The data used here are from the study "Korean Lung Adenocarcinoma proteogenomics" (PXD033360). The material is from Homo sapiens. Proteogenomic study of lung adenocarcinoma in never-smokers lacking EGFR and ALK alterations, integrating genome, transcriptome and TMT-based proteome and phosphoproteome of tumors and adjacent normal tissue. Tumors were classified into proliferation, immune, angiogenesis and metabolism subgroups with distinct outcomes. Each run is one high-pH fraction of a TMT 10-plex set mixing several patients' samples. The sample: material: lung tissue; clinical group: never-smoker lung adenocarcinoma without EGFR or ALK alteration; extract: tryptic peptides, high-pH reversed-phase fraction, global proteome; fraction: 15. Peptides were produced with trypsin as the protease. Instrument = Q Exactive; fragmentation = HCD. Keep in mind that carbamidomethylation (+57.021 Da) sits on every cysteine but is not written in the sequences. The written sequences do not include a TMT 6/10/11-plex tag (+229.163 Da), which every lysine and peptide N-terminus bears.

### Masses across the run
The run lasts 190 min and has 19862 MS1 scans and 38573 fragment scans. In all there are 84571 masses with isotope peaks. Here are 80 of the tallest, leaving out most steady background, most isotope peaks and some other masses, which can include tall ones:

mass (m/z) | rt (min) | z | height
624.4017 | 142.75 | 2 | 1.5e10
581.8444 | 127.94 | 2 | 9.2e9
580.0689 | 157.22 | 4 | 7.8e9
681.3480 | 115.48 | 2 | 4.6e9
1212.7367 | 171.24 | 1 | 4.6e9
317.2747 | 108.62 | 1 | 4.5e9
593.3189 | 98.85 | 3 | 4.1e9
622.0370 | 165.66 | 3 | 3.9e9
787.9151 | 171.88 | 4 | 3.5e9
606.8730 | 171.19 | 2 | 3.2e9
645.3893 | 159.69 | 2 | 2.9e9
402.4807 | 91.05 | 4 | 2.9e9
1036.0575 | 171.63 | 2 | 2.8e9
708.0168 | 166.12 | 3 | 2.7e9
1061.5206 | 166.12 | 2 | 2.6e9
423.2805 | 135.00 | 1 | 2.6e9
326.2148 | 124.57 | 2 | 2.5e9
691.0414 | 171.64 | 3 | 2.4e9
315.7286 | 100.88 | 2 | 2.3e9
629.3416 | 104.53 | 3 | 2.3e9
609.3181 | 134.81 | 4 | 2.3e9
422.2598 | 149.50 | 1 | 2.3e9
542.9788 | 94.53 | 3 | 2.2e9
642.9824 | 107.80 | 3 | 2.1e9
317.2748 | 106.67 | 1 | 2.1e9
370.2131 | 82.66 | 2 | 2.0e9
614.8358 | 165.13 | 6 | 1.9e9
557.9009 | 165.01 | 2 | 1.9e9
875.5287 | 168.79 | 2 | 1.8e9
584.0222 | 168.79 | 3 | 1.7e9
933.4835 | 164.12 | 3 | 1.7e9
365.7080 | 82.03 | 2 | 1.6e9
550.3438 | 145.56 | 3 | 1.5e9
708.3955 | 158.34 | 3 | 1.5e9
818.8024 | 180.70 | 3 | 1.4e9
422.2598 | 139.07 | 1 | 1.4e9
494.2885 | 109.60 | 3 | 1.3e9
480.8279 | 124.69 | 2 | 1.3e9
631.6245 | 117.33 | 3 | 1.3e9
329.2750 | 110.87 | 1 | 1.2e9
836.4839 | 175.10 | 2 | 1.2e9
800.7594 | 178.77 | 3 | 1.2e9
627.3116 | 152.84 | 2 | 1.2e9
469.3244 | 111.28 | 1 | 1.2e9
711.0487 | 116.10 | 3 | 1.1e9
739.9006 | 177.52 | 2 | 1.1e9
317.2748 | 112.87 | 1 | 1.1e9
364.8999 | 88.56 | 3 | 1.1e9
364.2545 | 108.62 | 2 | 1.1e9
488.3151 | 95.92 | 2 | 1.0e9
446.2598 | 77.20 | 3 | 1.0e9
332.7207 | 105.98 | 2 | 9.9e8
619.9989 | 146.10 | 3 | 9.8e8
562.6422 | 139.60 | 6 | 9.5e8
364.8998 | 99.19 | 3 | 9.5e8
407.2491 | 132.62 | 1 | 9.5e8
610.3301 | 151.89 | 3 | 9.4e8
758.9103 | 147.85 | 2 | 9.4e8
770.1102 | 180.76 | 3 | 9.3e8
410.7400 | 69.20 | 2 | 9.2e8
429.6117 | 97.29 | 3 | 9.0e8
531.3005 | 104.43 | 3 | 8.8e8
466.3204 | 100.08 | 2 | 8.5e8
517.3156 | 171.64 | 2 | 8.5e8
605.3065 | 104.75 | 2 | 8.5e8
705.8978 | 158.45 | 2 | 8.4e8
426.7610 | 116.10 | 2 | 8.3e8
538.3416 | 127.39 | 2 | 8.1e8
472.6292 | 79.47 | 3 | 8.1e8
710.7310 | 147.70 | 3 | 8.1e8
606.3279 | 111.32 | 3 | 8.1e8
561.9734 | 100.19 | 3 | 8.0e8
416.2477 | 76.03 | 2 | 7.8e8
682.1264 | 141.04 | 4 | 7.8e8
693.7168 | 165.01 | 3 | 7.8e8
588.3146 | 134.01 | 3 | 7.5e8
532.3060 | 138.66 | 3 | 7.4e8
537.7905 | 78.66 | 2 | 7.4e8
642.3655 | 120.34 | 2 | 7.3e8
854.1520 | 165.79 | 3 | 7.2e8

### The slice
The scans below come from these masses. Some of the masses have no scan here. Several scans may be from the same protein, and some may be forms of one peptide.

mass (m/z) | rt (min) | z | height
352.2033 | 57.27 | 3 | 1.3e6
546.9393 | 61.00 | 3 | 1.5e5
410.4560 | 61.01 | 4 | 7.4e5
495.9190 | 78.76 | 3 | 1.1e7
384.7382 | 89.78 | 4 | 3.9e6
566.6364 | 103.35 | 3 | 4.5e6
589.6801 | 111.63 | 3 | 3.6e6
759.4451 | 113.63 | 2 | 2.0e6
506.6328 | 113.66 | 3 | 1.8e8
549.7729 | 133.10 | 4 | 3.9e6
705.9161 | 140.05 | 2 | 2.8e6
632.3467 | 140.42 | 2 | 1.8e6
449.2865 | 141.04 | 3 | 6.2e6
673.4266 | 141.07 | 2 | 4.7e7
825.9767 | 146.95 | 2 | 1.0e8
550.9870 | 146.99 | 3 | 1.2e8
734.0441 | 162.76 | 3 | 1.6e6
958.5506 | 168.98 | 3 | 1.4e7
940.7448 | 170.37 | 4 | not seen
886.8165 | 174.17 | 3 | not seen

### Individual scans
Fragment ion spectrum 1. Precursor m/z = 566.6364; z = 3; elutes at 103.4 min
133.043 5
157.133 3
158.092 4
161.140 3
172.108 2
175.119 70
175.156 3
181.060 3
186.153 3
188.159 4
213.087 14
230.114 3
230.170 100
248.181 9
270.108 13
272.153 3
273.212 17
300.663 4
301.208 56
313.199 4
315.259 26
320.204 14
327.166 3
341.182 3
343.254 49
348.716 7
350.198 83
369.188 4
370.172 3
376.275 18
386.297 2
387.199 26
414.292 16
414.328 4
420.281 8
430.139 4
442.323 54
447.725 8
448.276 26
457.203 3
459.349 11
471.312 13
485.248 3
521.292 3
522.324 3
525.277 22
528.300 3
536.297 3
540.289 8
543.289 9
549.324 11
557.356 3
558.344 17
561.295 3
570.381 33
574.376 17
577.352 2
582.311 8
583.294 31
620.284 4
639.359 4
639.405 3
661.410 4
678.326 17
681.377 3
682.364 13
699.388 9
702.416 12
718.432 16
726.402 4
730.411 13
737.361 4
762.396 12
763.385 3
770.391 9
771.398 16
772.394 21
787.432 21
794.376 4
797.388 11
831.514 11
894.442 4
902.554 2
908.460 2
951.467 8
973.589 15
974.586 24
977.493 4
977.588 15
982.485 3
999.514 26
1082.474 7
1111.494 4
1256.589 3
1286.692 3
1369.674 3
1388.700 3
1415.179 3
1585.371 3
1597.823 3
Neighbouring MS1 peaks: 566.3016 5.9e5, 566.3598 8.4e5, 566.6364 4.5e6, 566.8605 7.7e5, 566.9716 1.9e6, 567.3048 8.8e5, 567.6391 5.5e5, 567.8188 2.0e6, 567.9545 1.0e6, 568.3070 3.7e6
Peak annotations: 230.170 = tag ion, 350.198 = y6++, 175.119 = y1+, 442.323 = b2+, 343.254 = b1+, 570.381 = b3+, 583.294 = y5-NH3+, 387.199 = y3+, 315.259 = a1+, 999.514 = b7+, 525.277 = int PDVGR, 787.432 = b5+, 678.326 = y12++, 213.087 = int PD, 682.364 = y6-NH3+, 730.411 = b4+, 270.108 = int GPD, 762.396 = b12++, 702.416 = a4+, 797.388 = y7-NH3+, 699.388 = y6+, 582.311 = y5-H2O+, 951.467 = y9-NH3+, 447.725 = y8-NH3++, 133.043 = imm C(cam), 894.442 = y8-NH3+, 313.199 = int VGR, 620.284 = y11-NH3++, 1111.494 = y10-NH3+, 369.188 = y3-H2O+, 158.092 = y1-NH3+, 300.663 = y5++, 430.139 = int CGPD, 414.328 = a2+, 681.377 = y6-H2O+, 370.172 = y3-NH3+, 982.485 = b7-NH3+, 1256.589 = y11+, 272.153 = y4++
Best hit: IVQCGPDVGRPDR
Chance of being right: 99%
From: Transgelin (TAGLN, Q01995)

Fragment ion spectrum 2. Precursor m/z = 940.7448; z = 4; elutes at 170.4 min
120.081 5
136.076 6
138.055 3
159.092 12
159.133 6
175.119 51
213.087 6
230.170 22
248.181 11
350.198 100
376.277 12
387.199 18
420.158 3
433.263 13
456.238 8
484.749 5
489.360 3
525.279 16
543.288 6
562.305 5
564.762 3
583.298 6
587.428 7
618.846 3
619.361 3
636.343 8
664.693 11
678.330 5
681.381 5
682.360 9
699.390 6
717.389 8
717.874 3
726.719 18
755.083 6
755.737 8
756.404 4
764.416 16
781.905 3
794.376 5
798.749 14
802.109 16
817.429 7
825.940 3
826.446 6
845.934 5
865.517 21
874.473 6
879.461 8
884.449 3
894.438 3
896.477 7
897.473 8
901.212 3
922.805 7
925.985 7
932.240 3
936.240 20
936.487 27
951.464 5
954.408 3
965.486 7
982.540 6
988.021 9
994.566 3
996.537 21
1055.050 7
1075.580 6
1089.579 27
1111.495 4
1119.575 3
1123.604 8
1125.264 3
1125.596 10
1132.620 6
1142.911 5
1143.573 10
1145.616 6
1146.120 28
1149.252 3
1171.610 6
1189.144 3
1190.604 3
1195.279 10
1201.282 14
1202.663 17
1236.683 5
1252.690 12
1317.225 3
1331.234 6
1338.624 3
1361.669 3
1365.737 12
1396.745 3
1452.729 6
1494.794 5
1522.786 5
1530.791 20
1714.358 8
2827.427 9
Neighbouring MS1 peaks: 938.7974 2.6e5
Peak annotations: 350.198 = y6++, 175.119 = y1+, 1146.120 = b14++, 1089.579 = b13++, 936.487 = prec-NH3++++ 13C, 230.170 = tag ion, 865.517 = b3+, 996.537 = b12++, 1530.791 = b21++, 936.240 = prec-NH3++++, 387.199 = y3+, 726.719 = b13+++, 1202.663 = b15++, 764.416 = b14+++, 525.279 = int PDVGR, 802.109 = b15+++, 798.749 = y20+++, 433.263 = b3++, 159.092 = imm W, 1365.737 = b7+, 664.693 = b12+++, 682.360 = y6-NH3+, 988.021 = b12-NH3++, 1123.604 = b5+, 456.238 = y8++, 879.461 = y22+++, 755.737 = y19+++, 1055.050 = y18++, 965.486 = y24+++, 587.428 = b1+, 817.429 = b9-NH3++, 136.076 = imm Y, 583.298 = y5-NH3+, 213.087 = int PD, 699.390 = y6+, 826.446 = b9++ 13C, 562.305 = b5++, 678.330 = y12++, 951.464 = y9-NH3+, 1236.683 = b6+, 484.749 = y9++, 681.381 = y6-H2O+, 1111.495 = y10-NH3+, 618.846 = b6++, 1338.624 = y12-NH3+, 825.940 = b9++, 884.449 = y15++, 994.566 = b4+, 894.438 = y8-NH3+, 564.762 = y10++
Best hit: KYDEELEERLVEWIIVQCGPDVGRPDR isolated at M+1
Chance of being right: 99%
From: Transgelin (TAGLN, Q01995)

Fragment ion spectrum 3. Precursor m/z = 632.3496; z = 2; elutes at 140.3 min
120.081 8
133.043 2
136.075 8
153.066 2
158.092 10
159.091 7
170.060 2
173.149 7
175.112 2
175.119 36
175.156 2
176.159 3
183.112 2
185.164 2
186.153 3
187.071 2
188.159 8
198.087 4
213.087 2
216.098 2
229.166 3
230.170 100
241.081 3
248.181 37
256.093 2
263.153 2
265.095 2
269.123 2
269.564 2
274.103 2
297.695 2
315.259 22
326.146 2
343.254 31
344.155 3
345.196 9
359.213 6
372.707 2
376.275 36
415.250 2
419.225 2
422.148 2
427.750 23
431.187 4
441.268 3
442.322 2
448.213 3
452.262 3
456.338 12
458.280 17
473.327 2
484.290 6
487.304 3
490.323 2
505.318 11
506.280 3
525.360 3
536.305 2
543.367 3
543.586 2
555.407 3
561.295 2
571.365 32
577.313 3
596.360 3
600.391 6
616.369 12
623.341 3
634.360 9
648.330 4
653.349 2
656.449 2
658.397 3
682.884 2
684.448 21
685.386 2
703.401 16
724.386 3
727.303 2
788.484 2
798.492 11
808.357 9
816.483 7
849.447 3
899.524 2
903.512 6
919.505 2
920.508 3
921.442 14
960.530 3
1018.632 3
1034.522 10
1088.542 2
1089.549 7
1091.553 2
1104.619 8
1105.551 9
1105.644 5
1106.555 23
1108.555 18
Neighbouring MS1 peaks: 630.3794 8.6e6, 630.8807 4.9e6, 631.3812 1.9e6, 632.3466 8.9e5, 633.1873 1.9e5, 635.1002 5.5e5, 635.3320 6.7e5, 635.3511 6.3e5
Peak annotations: 230.170 = tag ion, 175.119 = y1+, 343.254 = b1+, 315.259 = a1+, 703.401 = b4+, 921.442 = y8+, 456.338 = b2+, 616.369 = b3+, 158.092 = y1-NH3+, 808.357 = y7+, 816.483 = b5+, 903.512 = b6+, 648.330 = y6+, 431.187 = y4-NH3+, 623.341 = prec-H2O++, 960.530 = b7+, 344.155 = y3-NH3+, 448.213 = y4+, 788.484 = a5+, 561.295 = y5+, 274.103 = int SGE, 685.386 = b4-H2O+, 133.043 = imm C(cam), 216.098 = y4-NH3++, 256.093 = int SGE-H2O
Best hit: LLCSLSGER
Chance of being right: 99%
From: Protein C19orf12 (C19orf12, Q9NSK7)

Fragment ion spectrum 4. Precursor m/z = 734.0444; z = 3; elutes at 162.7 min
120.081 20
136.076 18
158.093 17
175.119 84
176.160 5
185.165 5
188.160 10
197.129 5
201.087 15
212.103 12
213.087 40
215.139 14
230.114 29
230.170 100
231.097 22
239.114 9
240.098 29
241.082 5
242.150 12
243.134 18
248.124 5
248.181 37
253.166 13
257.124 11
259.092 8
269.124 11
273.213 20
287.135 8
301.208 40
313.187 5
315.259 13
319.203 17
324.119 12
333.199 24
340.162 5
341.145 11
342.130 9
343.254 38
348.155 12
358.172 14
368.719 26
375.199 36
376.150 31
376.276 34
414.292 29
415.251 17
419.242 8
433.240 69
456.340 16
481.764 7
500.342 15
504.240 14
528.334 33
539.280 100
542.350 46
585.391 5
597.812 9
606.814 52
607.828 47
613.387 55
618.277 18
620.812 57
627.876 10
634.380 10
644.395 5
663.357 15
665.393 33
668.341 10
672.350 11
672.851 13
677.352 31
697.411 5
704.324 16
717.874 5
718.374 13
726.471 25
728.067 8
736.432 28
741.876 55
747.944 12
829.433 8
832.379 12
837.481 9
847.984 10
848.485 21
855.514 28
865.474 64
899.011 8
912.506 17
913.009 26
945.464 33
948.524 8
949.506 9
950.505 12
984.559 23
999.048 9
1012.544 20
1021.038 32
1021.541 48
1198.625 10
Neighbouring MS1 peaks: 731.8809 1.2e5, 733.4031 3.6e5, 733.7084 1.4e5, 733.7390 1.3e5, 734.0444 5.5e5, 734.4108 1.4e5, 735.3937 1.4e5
Peak annotations: 539.280 = b8++, 230.170 = tag ion, 433.240 = b6++, 865.474 = b6+, 620.812 = b9++, 741.876 = b11++, 301.208 = b1+, 665.393 = b4+, 528.334 = b3+, 376.150 = int PDY, 677.352 = b10++, 230.114 = y2-H2O+, 736.432 = b5+, 368.719 = b5++, 333.199 = b4++, 231.097 = y2-NH3+, 273.213 = a1+, 136.076 = imm Y, 618.277 = int PDYLE, 415.251 = b2+, 500.342 = a3+, 358.172 = y3-H2O+, 324.119 = int EPD-H2O, 342.130 = int EPD, 837.481 = a6+, 481.764 = b7++, 248.124 = y2+
Best hit: ANLHAEPDYLEVLEQQT isolated at M+1
Chance of being right: 99%
From: SLIT and NTRK-like protein 6 (SLITRK6, Q9H5Y7)

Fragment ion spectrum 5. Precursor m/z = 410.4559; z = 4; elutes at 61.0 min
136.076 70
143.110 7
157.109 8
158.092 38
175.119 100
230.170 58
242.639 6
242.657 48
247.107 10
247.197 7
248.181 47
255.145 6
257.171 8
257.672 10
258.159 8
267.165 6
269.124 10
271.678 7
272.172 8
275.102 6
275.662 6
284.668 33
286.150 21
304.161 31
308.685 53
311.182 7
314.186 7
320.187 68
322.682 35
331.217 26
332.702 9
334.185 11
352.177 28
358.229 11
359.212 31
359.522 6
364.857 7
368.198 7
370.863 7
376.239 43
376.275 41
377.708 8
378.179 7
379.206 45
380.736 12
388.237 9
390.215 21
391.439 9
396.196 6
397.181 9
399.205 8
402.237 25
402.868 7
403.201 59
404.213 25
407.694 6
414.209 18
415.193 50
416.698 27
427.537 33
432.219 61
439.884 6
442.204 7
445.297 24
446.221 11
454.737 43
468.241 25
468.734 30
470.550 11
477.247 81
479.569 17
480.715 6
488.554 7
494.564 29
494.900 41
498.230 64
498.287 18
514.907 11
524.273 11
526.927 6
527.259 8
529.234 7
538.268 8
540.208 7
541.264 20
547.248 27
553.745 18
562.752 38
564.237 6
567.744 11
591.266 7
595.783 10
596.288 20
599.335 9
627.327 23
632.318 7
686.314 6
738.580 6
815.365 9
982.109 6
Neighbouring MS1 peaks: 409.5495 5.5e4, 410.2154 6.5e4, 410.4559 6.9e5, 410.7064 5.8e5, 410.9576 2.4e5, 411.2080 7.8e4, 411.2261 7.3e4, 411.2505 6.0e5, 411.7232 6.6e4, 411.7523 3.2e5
Peak annotations: 175.119 = y1+, 136.076 = imm Y, 498.230 = y7++, 432.219 = y3+, 403.201 = b7+++, 230.170 = tag ion, 415.193 = y3-NH3+, 562.752 = y8++, 158.092 = y1-NH3+, 322.682 = b3++, 427.537 = y9+++, 304.161 = y2+, 359.212 = b1+, 468.734 = b5++, 352.177 = y5++, 547.248 = y4+, 416.698 = y6++, 331.217 = a1+, 404.213 = b4++, 627.327 = b3-NH3+, 286.150 = y2-H2O+, 498.287 = b2-NH3+, 553.745 = y8-H2O++, 414.209 = y3-H2O+, 595.783 = b7-NH3++, 815.365 = y6-NH3+, 538.268 = b6-NH3++, 258.159 = b2++, 157.109 = y1-H2O+, 364.857 = b6+++, 529.234 = y4-H2O+, 564.237 = int YERD, 407.694 = y6-H2O++, 686.314 = y5-NH3+
Best hit: EREYERDQER
Chance of being right: 99%
From: Regulator of nonsense transcripts 3B (UPF3B, Q9BZI7)

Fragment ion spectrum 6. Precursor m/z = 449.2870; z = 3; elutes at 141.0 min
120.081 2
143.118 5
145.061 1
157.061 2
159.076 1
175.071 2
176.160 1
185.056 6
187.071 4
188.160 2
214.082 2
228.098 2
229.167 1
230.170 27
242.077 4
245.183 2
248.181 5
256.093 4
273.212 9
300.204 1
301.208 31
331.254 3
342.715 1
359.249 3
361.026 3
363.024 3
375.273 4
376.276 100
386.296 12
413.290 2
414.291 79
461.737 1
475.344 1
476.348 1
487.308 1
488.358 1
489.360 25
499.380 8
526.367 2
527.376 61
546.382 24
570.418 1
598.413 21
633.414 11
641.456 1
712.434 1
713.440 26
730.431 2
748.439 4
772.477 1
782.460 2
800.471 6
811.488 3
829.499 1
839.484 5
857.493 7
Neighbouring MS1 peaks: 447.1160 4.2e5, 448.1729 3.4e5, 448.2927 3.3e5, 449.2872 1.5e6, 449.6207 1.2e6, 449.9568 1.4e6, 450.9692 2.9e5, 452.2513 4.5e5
Peak annotations: 376.276 = y1+, 414.291 = b2+, 527.376 = b3+, 301.208 = b1+, 230.170 = tag ion, 713.440 = b5+, 489.360 = y2+, 546.382 = y3+, 598.413 = b4+, 386.296 = a2+, 633.414 = y4+, 273.212 = a1+, 499.380 = a3+, 857.493 = b7+, 800.471 = b6+, 839.484 = b7-H2O+, 748.439 = y5+, 187.071 = int AD, 359.249 = y1-NH3+, 782.460 = b6-H2O+, 245.183 = y2++, 730.431 = y5-H2O+, 145.061 = int SG, 570.418 = a4+, 829.499 = a7+, 159.076 = int AD-CO, 772.477 = a6+
Best hit: ALIADSGLK
Chance of being right: 99%
From: Succinate--CoA ligase [ADP-forming] subunit beta, mitochondrial (SUCLA2, Q9P2R7)

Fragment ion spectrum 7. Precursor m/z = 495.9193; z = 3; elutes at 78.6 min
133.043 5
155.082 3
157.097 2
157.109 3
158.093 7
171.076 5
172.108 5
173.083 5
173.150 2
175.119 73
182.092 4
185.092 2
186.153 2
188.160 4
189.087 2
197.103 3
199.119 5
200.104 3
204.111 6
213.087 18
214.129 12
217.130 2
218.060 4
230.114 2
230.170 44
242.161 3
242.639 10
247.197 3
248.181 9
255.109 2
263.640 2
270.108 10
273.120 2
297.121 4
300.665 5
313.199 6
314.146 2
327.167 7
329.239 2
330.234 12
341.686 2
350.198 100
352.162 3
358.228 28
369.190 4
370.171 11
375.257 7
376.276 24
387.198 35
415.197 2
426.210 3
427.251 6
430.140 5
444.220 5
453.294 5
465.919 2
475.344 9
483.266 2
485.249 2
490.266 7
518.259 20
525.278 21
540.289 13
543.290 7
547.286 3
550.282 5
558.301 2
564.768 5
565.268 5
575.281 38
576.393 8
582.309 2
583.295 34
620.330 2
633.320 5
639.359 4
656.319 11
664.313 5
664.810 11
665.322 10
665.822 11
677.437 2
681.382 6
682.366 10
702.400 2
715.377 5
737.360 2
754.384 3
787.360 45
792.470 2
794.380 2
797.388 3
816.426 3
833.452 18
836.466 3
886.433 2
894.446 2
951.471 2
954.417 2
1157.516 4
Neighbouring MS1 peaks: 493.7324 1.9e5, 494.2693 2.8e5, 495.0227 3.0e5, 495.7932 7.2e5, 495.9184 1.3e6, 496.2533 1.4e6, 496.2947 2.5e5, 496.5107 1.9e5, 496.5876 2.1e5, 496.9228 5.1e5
Compared with scan 1, this peptide measures about 212.15 Da lighter. The peaks in common include scan 1's y1+, y3+, y5++ and y6++. Moved by the same mass, divided by the ion's charge: scan 1's b3+ to 358.228 (b1+ here), b4+ to 518.259 (b2+ here), b5+ to 575.281 (b3+ here), b7+ to 787.360 (b5+ here), b12++ to 656.319 (b10++ here).
Peak annotations: 350.198 = y6++, 175.119 = y1+, 787.360 = b5+, 230.170 = tag ion, 575.281 = b3+, 387.198 = y3+, 583.295 = y5-NH3+, 358.228 = b1+, 525.278 = int PDVGR, 518.259 = b2+, 213.087 = int PD, 214.129 = int GR, 330.234 = a1+, 370.171 = y3-NH3+, 656.319 = b10++, 270.108 = int GPD, 682.366 = y6-NH3+, 490.266 = a2+, 158.093 = y1-NH3+, 313.199 = int VGR, 681.382 = y6-H2O+, 300.665 = y5++, 564.768 = y10++, 565.268 = y10++ 13C, 430.140 = int CGPD, 133.043 = imm C(cam), 550.282 = b8++, 218.060 = int CG, 369.190 = y3-H2O+, 797.388 = y7-NH3+, 547.286 = a3+, 426.210 = int GRPD, 157.109 = y1-H2O+, 155.082 = int GP, 185.092 = int PD-CO, 582.309 = y5-H2O+, 263.640 = y4-NH3++, 894.446 = y8-NH3+, 157.097 = int VG, 886.433 = b6+, 341.686 = y6-NH3++, 273.120 = y2-NH3+, 951.471 = y9-NH3+
Best hit: QCGPDVGRPDR
Chance of being right: 99%
From: Transgelin (TAGLN, Q01995)

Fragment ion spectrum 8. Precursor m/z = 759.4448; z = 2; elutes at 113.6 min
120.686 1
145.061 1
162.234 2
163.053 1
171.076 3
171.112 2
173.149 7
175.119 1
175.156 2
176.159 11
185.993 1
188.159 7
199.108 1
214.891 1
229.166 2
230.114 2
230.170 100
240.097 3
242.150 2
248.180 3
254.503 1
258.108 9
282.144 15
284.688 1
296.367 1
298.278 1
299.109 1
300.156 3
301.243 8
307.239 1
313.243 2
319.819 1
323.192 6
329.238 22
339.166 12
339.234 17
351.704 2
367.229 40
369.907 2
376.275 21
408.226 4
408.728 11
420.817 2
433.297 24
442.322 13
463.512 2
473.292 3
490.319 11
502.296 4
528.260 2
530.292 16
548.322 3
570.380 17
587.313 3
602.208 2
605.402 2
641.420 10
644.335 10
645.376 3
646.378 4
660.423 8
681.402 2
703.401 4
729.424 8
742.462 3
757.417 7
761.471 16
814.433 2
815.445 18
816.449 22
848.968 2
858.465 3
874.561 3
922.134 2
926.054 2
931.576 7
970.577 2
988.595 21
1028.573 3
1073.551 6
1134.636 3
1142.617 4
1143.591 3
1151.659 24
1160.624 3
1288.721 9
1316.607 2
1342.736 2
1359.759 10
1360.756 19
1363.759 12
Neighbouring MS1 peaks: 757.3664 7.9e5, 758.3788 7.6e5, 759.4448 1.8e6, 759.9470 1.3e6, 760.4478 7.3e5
Peak annotations: 230.170 = tag ion, 367.229 = b1+, 1151.659 = y9+, 376.275 = y1+, 988.595 = y8+, 339.234 = a1+, 530.292 = b2+, 761.471 = y5+, 490.319 = y2+, 644.335 = b4+, 660.423 = y4+, 729.424 = a5+, 931.576 = y7+, 757.417 = b5+, 1142.617 = b9+, 502.296 = a2+, 473.292 = y2-NH3+, 874.561 = y6+, 858.465 = b6+, 1028.573 = b8+, 587.313 = b3+, 1134.636 = y9-NH3+
Best hit: HYGGLTGLNK
Chance of being right: 99%
From: Phosphoglycerate mutase 2 (PGAM2, P15259) (or a close relative)

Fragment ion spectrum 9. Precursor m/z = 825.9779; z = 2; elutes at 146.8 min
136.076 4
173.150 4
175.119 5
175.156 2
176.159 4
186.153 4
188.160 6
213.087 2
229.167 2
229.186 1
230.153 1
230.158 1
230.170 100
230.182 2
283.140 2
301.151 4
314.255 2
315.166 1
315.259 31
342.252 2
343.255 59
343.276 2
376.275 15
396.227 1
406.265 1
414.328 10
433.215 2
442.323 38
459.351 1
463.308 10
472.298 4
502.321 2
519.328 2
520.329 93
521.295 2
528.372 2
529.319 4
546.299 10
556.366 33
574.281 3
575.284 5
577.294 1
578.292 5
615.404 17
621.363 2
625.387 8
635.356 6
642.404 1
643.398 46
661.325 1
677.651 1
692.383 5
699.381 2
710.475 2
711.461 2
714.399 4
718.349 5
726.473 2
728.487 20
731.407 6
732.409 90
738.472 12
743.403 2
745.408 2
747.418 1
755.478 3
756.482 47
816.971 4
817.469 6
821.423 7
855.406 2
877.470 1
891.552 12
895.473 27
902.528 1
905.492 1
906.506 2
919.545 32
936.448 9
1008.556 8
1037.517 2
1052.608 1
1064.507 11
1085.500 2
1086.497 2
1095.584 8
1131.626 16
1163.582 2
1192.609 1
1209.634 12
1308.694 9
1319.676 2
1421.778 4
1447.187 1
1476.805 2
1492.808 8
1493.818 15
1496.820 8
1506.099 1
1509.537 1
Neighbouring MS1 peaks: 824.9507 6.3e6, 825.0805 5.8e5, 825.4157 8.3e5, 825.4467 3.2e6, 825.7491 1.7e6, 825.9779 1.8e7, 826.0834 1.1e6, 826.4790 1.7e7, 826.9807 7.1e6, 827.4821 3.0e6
Peak annotations: 230.170 = tag ion, 520.329 = y3+, 732.409 = y5+, 343.255 = b1+, 756.482 = b5+, 643.398 = b4+, 442.323 = b2+, 556.366 = b3+, 919.545 = b6+, 315.259 = a1+, 895.473 = y6+, 728.487 = a5+, 615.404 = a4+, 1131.626 = b8+, 376.275 = y1+, 1209.634 = y9+, 891.552 = a6+, 738.472 = b5-H2O+, 414.328 = a2+, 463.308 = y2+, 1308.694 = y10+, 625.387 = b4-H2O+, 1095.584 = y8+, 1008.556 = y7+, 817.469 = prec-NH3++, 635.356 = y4+, 714.399 = y5-H2O+, 816.971 = prec-H2O++, 136.076 = imm Y, 301.151 = int VNS, 528.372 = a3+, 213.087 = int PD, 283.140 = int VNS-H2O, 502.321 = y3-H2O+, 315.166 = int NSL, 877.470 = y6-H2O+, 1192.609 = y9-NH3+
Best hit: LVNSLYPDGSK
Chance of being right: 99%
From: Transgelin (TAGLN, Q01995)

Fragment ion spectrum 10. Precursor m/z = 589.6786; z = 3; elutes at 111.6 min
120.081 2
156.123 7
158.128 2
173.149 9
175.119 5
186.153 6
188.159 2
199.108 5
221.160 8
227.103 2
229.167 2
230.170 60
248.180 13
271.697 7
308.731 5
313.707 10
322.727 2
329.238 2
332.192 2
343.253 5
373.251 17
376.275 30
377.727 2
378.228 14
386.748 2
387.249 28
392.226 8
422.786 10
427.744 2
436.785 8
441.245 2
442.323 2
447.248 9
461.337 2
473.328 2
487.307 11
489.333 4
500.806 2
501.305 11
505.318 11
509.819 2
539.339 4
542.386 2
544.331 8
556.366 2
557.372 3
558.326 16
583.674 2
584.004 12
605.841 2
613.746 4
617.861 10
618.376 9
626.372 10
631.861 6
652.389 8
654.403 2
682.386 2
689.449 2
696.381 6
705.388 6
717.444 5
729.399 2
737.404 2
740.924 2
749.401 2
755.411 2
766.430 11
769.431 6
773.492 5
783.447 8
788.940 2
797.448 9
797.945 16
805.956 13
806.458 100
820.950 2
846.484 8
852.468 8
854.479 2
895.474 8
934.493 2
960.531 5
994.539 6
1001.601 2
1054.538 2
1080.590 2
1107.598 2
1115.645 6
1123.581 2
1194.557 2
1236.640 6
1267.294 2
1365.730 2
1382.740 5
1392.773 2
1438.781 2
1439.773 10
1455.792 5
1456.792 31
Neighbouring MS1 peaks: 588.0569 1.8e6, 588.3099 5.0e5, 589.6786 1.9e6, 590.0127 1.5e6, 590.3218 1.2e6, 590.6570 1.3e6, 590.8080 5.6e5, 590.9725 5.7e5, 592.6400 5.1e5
Peak annotations: 230.170 = tag ion, 376.275 = y1+, 387.249 = b3++, 558.326 = b6++, 584.004 = prec-NH3+++, 501.305 = b5++, 487.307 = y2-H2O+, 505.318 = y2+, 766.430 = y4+, 652.389 = y3+, 895.474 = y5+, 436.785 = b4++, 994.539 = y6+, 1115.645 = b6+, 696.381 = b8++, 631.861 = b7++, 773.492 = b3+, 322.727 = b2++, 740.924 = y8++, 120.081 = imm F, 583.674 = prec-H2O+++, 1001.601 = b5+, 1123.581 = y7+, 749.401 = y4-NH3+
Best hit: GKEVENFEK
Chance of being right: 99%
From: LINE-1 retrotransposable element ORF1 protein (L1RE1, Q9UN81) (or a close relative)

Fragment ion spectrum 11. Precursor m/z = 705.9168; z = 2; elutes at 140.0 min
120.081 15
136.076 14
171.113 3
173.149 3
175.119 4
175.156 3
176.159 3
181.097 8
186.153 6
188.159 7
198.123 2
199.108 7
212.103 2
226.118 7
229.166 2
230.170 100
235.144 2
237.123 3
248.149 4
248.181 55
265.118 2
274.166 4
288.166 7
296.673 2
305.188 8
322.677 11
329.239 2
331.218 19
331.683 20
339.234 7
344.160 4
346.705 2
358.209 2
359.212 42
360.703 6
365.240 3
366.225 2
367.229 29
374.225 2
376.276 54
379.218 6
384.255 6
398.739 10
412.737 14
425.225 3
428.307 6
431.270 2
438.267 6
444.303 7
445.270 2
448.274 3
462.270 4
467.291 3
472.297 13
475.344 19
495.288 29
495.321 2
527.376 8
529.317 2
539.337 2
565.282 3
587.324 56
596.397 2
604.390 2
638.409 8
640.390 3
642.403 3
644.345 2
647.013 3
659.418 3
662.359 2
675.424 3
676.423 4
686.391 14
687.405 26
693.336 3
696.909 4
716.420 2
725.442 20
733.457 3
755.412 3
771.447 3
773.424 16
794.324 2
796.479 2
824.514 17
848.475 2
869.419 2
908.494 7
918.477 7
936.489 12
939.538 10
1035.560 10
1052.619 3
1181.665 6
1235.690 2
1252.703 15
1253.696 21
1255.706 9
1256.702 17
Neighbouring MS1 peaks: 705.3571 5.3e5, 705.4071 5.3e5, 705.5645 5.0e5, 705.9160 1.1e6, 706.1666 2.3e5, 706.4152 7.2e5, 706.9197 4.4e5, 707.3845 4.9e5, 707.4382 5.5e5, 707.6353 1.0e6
Peak annotations: 230.170 = tag ion, 587.324 = b3+, 376.276 = y1+, 359.212 = b1+, 725.442 = y4+, 331.218 = a1+, 475.344 = y2+, 824.514 = y5+, 773.424 = b5+, 136.076 = imm Y, 686.391 = b4+, 472.297 = b2+, 936.489 = b6+, 1035.560 = b7+, 939.538 = y6+, 638.409 = y3+, 918.477 = b6-H2O+, 444.303 = a2+, 908.494 = a6+, 696.909 = prec-H2O++, 755.412 = b5-H2O+, 1052.619 = y7+
Best hit: EIDVSYVK
Chance of being right: 99%
From: Ephrin type-B receptor 4 (EPHB4, P54760)

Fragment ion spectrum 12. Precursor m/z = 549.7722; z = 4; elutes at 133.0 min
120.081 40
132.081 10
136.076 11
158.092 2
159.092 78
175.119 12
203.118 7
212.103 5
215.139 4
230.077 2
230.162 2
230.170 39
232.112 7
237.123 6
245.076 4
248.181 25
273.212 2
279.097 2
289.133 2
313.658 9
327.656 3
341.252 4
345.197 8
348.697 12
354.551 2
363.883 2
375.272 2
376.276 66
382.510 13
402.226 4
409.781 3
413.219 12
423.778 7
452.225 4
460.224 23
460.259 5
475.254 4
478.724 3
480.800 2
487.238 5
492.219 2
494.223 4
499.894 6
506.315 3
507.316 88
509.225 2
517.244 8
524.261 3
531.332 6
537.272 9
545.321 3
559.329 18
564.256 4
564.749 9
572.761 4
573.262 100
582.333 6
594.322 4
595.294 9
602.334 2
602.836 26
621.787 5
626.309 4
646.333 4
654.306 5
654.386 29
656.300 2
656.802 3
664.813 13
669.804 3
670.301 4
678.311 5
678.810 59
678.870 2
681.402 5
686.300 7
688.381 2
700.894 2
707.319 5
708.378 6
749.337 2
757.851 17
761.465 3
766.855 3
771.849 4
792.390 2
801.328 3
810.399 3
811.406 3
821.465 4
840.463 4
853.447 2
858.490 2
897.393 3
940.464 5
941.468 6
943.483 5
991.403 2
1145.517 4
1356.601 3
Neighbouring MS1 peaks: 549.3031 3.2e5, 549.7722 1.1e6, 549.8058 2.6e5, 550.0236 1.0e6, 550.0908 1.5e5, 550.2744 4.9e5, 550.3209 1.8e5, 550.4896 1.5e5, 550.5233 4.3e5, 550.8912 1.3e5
Peak annotations: 573.262 = b8++, 507.316 = y2+, 159.092 = imm W, 376.276 = y1+, 678.810 = b10++, 120.081 = imm F, 230.170 = tag ion, 654.386 = y3+, 460.224 = b2+, 382.510 = b8+++, 136.076 = imm Y, 564.749 = b8-NH3++, 345.197 = b1+, 517.244 = b3+, 487.238 = b6++, 212.103 = int PN, 621.787 = b9++, 654.306 = b4+, 564.256 = b8-H2O++, 626.309 = a4+, 840.463 = y4+, 1145.517 = b8+, 670.301 = b10-NH3++, 771.849 = b11++, 1356.601 = b10+, 327.656 = b4++, 478.724 = b6-NH3++, 669.804 = b10-H2O++, 492.219 = int YRGD
Best hit: N[+0.9840]DGHYRGDPNWFMK
Chance of being right: 99%
From: Transgelin (TAGLN, Q01995)

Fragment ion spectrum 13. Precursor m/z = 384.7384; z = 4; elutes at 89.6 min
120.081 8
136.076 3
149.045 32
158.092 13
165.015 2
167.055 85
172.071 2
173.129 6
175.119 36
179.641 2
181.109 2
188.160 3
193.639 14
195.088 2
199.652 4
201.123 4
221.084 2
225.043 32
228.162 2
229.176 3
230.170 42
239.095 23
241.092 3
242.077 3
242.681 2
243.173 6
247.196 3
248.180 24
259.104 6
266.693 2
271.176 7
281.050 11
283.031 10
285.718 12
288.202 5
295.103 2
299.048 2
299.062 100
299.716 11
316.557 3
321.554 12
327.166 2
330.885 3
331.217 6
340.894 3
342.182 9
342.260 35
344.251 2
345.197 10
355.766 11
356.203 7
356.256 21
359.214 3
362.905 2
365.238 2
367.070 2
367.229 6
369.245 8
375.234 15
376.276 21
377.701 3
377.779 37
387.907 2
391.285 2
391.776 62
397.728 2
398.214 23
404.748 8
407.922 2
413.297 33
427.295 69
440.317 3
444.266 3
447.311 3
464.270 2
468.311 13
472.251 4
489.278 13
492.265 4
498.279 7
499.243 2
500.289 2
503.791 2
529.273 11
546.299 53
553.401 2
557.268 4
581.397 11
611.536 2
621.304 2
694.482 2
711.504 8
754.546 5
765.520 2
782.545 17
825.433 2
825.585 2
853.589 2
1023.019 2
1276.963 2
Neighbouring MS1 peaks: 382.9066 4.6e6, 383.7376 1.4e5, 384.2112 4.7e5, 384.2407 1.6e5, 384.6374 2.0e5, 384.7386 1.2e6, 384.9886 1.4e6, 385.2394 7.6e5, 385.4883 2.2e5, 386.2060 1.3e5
Peak annotations: 427.295 = b6++, 391.776 = b5++, 546.299 = y5+, 230.170 = tag ion, 175.119 = y1+, 356.256 = b4++, 782.545 = b5+, 375.234 = y3+, 193.639 = b1++, 158.092 = y1-NH3+, 468.311 = b2-NH3+, 489.278 = y4+, 529.273 = y5-NH3+, 299.716 = b3++, 581.397 = b3-NH3+, 342.182 = y6++, 711.504 = b4+, 271.176 = y2-NH3+, 259.104 = int GNS, 243.173 = b2++, 288.202 = y2+, 754.546 = a5+, 472.251 = y4-NH3+, 330.885 = b7+++, 241.092 = int GNS-H2O, 377.701 = y7++, 825.433 = y8+, 825.585 = a6+, 765.520 = b5-NH3+, 694.482 = b4-NH3+, 387.907 = b9+++, 853.589 = b6+
Best hit: RVLIAAHGNSLR
Chance of being right: 99%
From: Phosphoglycerate mutase 2 (PGAM2, P15259) (or a close relative)

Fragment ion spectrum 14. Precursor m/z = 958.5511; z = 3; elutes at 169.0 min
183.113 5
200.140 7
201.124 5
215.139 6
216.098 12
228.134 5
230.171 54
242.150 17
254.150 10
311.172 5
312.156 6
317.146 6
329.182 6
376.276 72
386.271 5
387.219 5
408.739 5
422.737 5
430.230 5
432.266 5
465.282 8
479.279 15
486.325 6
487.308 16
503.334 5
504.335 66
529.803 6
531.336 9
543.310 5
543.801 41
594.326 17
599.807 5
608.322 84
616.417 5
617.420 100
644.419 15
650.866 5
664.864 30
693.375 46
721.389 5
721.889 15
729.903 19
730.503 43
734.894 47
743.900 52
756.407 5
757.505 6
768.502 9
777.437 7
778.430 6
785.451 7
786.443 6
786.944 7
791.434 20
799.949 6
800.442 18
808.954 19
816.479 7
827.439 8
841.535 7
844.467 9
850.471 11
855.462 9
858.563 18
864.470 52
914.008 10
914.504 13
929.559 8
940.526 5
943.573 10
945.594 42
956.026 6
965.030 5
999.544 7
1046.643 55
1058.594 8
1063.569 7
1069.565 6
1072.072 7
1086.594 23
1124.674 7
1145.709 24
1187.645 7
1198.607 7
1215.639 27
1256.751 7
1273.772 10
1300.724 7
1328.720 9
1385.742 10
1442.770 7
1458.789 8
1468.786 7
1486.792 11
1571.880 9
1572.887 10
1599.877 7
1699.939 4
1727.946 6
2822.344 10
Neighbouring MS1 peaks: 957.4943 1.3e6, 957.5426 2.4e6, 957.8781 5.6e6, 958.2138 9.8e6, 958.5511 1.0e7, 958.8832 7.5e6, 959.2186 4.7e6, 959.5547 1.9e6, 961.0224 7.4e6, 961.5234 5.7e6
Peak annotations: 617.420 = y3+, 608.322 = b8++, 376.276 = y1+, 504.335 = y2+, 1046.643 = y7+, 230.171 = tag ion, 864.470 = b13++, 743.900 = b11++, 734.894 = b11-H2O++, 693.375 = b10++, 730.503 = y4+, 945.594 = y6+, 543.801 = b7++, 664.864 = b9++, 1215.639 = b8+, 1145.709 = y8+, 1086.594 = b7+, 791.434 = b12-H2O++, 858.563 = y5+, 800.442 = b12++, 242.150 = int LQ, 487.308 = y2-NH3+, 479.279 = b6++, 914.504 = b14++ 13C, 216.098 = int SQ, 1486.792 = b11+, 1273.772 = y9+, 1385.742 = b10+, 1572.887 = a12+ 13C, 914.008 = b14++, 855.462 = b13-H2O++, 1328.720 = b9+, 844.467 = b5+, 1571.880 = a12+, 1458.789 = a11+, 827.439 = b5-NH3+, 1058.594 = a7+, 1599.877 = b12+, 841.535 = y5-NH3+, 1198.607 = b8-NH3+, 1300.724 = a9+, 1187.645 = a8+, 1256.751 = y9-NH3+, 1468.786 = b11-H2O+, 200.140 = int LN-CO, 1072.072 = b17++, 1063.569 = b17-NH3++, 486.325 = y2-H2O+, 1727.946 = b13+, 215.139 = int TL, 317.146 = int TSQ, 329.182 = int QVT, 1069.565 = b7-NH3+, 599.807 = b8-NH3++, 430.230 = int TSQI, 387.219 = b4++, 183.113 = int VT-H2O, 756.407 = b4-NH3+, 228.134 = int LN, 386.271 = b1+, 940.526 = b6-NH3+, 311.172 = int QVT-H2O, 201.124 = int VT, 422.737 = b5++, 1699.939 = a13+
Best hit: RCLNALEELGTLQVTSQILQK isolated at M+1
Chance of being right: 99%
From: Hepatoma-derived growth factor-related protein 2 (HDGFL2, Q7Z4V5)

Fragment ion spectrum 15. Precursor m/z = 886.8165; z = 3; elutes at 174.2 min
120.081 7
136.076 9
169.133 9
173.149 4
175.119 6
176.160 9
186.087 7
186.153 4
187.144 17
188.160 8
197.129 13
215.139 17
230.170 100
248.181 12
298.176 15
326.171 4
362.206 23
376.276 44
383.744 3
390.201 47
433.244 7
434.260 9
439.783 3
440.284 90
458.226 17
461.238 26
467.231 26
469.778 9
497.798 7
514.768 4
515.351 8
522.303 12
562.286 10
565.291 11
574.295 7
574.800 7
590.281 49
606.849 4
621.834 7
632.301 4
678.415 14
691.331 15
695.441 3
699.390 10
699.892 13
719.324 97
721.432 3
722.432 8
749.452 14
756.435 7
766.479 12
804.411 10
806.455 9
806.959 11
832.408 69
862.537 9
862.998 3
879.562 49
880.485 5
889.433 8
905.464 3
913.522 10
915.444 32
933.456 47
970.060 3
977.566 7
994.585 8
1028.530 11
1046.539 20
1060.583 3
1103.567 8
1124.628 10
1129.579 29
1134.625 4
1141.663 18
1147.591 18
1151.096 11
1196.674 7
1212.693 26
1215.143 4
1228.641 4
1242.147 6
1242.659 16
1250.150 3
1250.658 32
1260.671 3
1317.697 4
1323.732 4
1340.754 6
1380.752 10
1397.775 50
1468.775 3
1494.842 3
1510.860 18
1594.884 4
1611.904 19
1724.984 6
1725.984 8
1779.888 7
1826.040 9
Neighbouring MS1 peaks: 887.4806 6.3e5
Peak annotations: 230.170 = tag ion, 719.324 = b4+, 440.284 = y5++, 832.408 = b5+, 1397.775 = y10+, 879.562 = y5+, 590.281 = b3+, 390.201 = b1+, 933.456 = b6+, 376.276 = y1+, 915.444 = b6-H2O+, 1129.579 = b8-H2O+, 461.238 = b2+, 1212.693 = y8+, 362.206 = a1+, 1046.539 = b7+, 1611.904 = y12+, 1147.591 = b8+, 1141.663 = y7+, 1510.860 = y11+, 215.139 = int IT, 187.144 = int IT-CO, 1242.659 = b9-H2O+, 691.331 = a4+, 678.415 = y3-NH3+, 749.452 = y4-NH3+, 197.129 = int IT-H2O, 699.892 = y10++ 13C, 766.479 = y4+, 1028.530 = b7-H2O+, 806.959 = y12++ 13C, 562.286 = a3+, 699.390 = y10++, 1124.628 = y7-NH3+, 1380.752 = y10-NH3+, 913.522 = y14++, 804.411 = a5+, 1826.040 = y14+, 862.537 = y5-NH3+, 806.455 = y12++, 136.076 = imm Y, 994.585 = y6+, 515.351 = y2-NH3+, 1725.984 = y13+ 13C, 120.081 = imm F, 977.566 = y6-NH3+, 433.244 = a2+, 497.798 = y6++, 186.087 = int GQ, 1340.754 = y9+, 1724.984 = y13+, 880.485 = prec-H2O+++, 606.849 = y8++, 1323.732 = y9-NH3+, 1134.625 = y18++, 1317.697 = b10+, 1594.884 = y12-NH3+, 905.464 = a6+, 970.060 = y15++, 695.441 = y3+, 862.998 = y13++, 1260.671 = b9+, 383.744 = y4++
Best hit: CAEEITLTIGQAFDLAYRK isolated at M+1
Chance of being right: 99%
From: PTB domain-containing engulfment adapter protein 1 (GULP1, Q9UBP9)

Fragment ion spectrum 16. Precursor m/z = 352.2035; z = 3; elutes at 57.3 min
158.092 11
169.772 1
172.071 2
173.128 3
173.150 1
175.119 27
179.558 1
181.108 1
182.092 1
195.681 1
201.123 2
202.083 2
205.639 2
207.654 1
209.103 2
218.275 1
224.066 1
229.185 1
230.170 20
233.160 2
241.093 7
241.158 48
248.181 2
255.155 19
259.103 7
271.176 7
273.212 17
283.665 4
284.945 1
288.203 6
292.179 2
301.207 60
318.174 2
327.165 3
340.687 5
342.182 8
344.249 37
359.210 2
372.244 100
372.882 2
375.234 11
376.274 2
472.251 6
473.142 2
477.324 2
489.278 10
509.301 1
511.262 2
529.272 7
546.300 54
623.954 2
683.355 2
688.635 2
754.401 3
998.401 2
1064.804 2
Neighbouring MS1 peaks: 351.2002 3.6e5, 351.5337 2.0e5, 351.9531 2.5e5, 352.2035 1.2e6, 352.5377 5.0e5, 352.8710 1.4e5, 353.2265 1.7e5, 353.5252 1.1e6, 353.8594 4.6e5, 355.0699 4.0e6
Relative to scan 13, the neutral mass is about 481.34 Da lighter. Shared peaks include that scan's y1+, y2+, y3+, y4+, y5+ and y6++. Moved by the same mass: that scan's b5+ to 301.207 (b1+ here), b6+ to 372.244 (b2+ here).
Peak annotations: 372.244 = b2+, 301.207 = b1+, 546.300 = y5+, 344.249 = a2+, 175.119 = y1+, 230.170 = tag ion, 255.155 = b3++, 273.212 = a1+, 375.234 = y3+, 158.092 = y1-NH3+, 489.278 = y4+, 342.182 = y6++, 259.103 = int GNS, 529.272 = y5-NH3+, 241.093 = int GNS-H2O, 271.176 = y2-NH3+, 472.251 = y4-NH3+, 288.203 = y2+, 340.687 = b5++, 283.665 = b4++, 173.128 = int SL-CO, 754.401 = y7+, 172.071 = int GN, 201.123 = int SL, 683.355 = y6+, 209.103 = int AH, 202.083 = int NS, 509.301 = b3+, 181.108 = int AH-CO
Best hit: AAHGNSLR
Chance of being right: 99%
From: Phosphoglycerate mutase 2 (PGAM2, P15259) (or a close relative)

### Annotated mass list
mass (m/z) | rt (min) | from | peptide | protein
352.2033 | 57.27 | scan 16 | AAHGNSLR | PGAM2 (or a close relative)
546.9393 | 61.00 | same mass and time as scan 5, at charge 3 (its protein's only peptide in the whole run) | EREYERDQER | UPF3B (rests on one peptide)
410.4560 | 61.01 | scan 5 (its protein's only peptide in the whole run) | EREYERDQER | UPF3B (rests on one peptide)
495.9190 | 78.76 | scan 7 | QCGPDVGRPDR | TAGLN
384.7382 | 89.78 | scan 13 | RVLIAAHGNSLR | PGAM2 (or a close relative)
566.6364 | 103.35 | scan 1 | IVQCGPDVGRPDR | TAGLN
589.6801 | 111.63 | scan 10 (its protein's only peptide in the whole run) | GKEVENFEK | L1RE1 (or a close relative) (rests on one peptide)
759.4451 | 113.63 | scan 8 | HYGGLTGLNK | PGAM2 (or a close relative)
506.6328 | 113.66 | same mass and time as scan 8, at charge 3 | HYGGLTGLNK | PGAM2 (or a close relative)
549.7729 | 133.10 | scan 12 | N[+0.9840]DGHYRGDPNWFMK | TAGLN
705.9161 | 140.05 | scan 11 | EIDVSYVK | EPHB4
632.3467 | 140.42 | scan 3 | LLCSLSGER | C19orf12
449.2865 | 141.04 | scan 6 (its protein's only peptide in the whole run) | ALIADSGLK | SUCLA2 (rests on one peptide)
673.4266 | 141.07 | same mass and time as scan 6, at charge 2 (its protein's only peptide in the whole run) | ALIADSGLK | SUCLA2 (rests on one peptide)
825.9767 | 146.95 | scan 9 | LVNSLYPDGSK | TAGLN
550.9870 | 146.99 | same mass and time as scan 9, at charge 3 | LVNSLYPDGSK | TAGLN
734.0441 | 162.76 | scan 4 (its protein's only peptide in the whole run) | ANLHAEPDYLEVLEQQT isolated at M+1 | SLITRK6 (rests on one peptide)
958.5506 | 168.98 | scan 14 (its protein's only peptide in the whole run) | RCLNALEELGTLQVTSQILQK isolated at M+1 | HDGFL2 (rests on one peptide)
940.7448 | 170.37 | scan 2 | KYDEELEERLVEWIIVQCGPDVGRPDR isolated at M+1 | TAGLN
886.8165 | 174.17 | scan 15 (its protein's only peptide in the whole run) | CAEEITLTIGQAFDLAYRK isolated at M+1 | GULP1 (rests on one peptide)

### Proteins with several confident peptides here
- Scans 1, 2, 7, 9 and 12: 5 peptides of Transgelin (TAGLN, Q01995). These scans cover residues 21-47, 65-75 and 141-154 of its 201 residues.
- Scans 8, 13 and 16: 3 peptides of Phosphoglycerate mutase 2 (PGAM2, P15259). These scans cover residues 91-100 and 180-191 of its 253 residues. Each could also come from a close relative.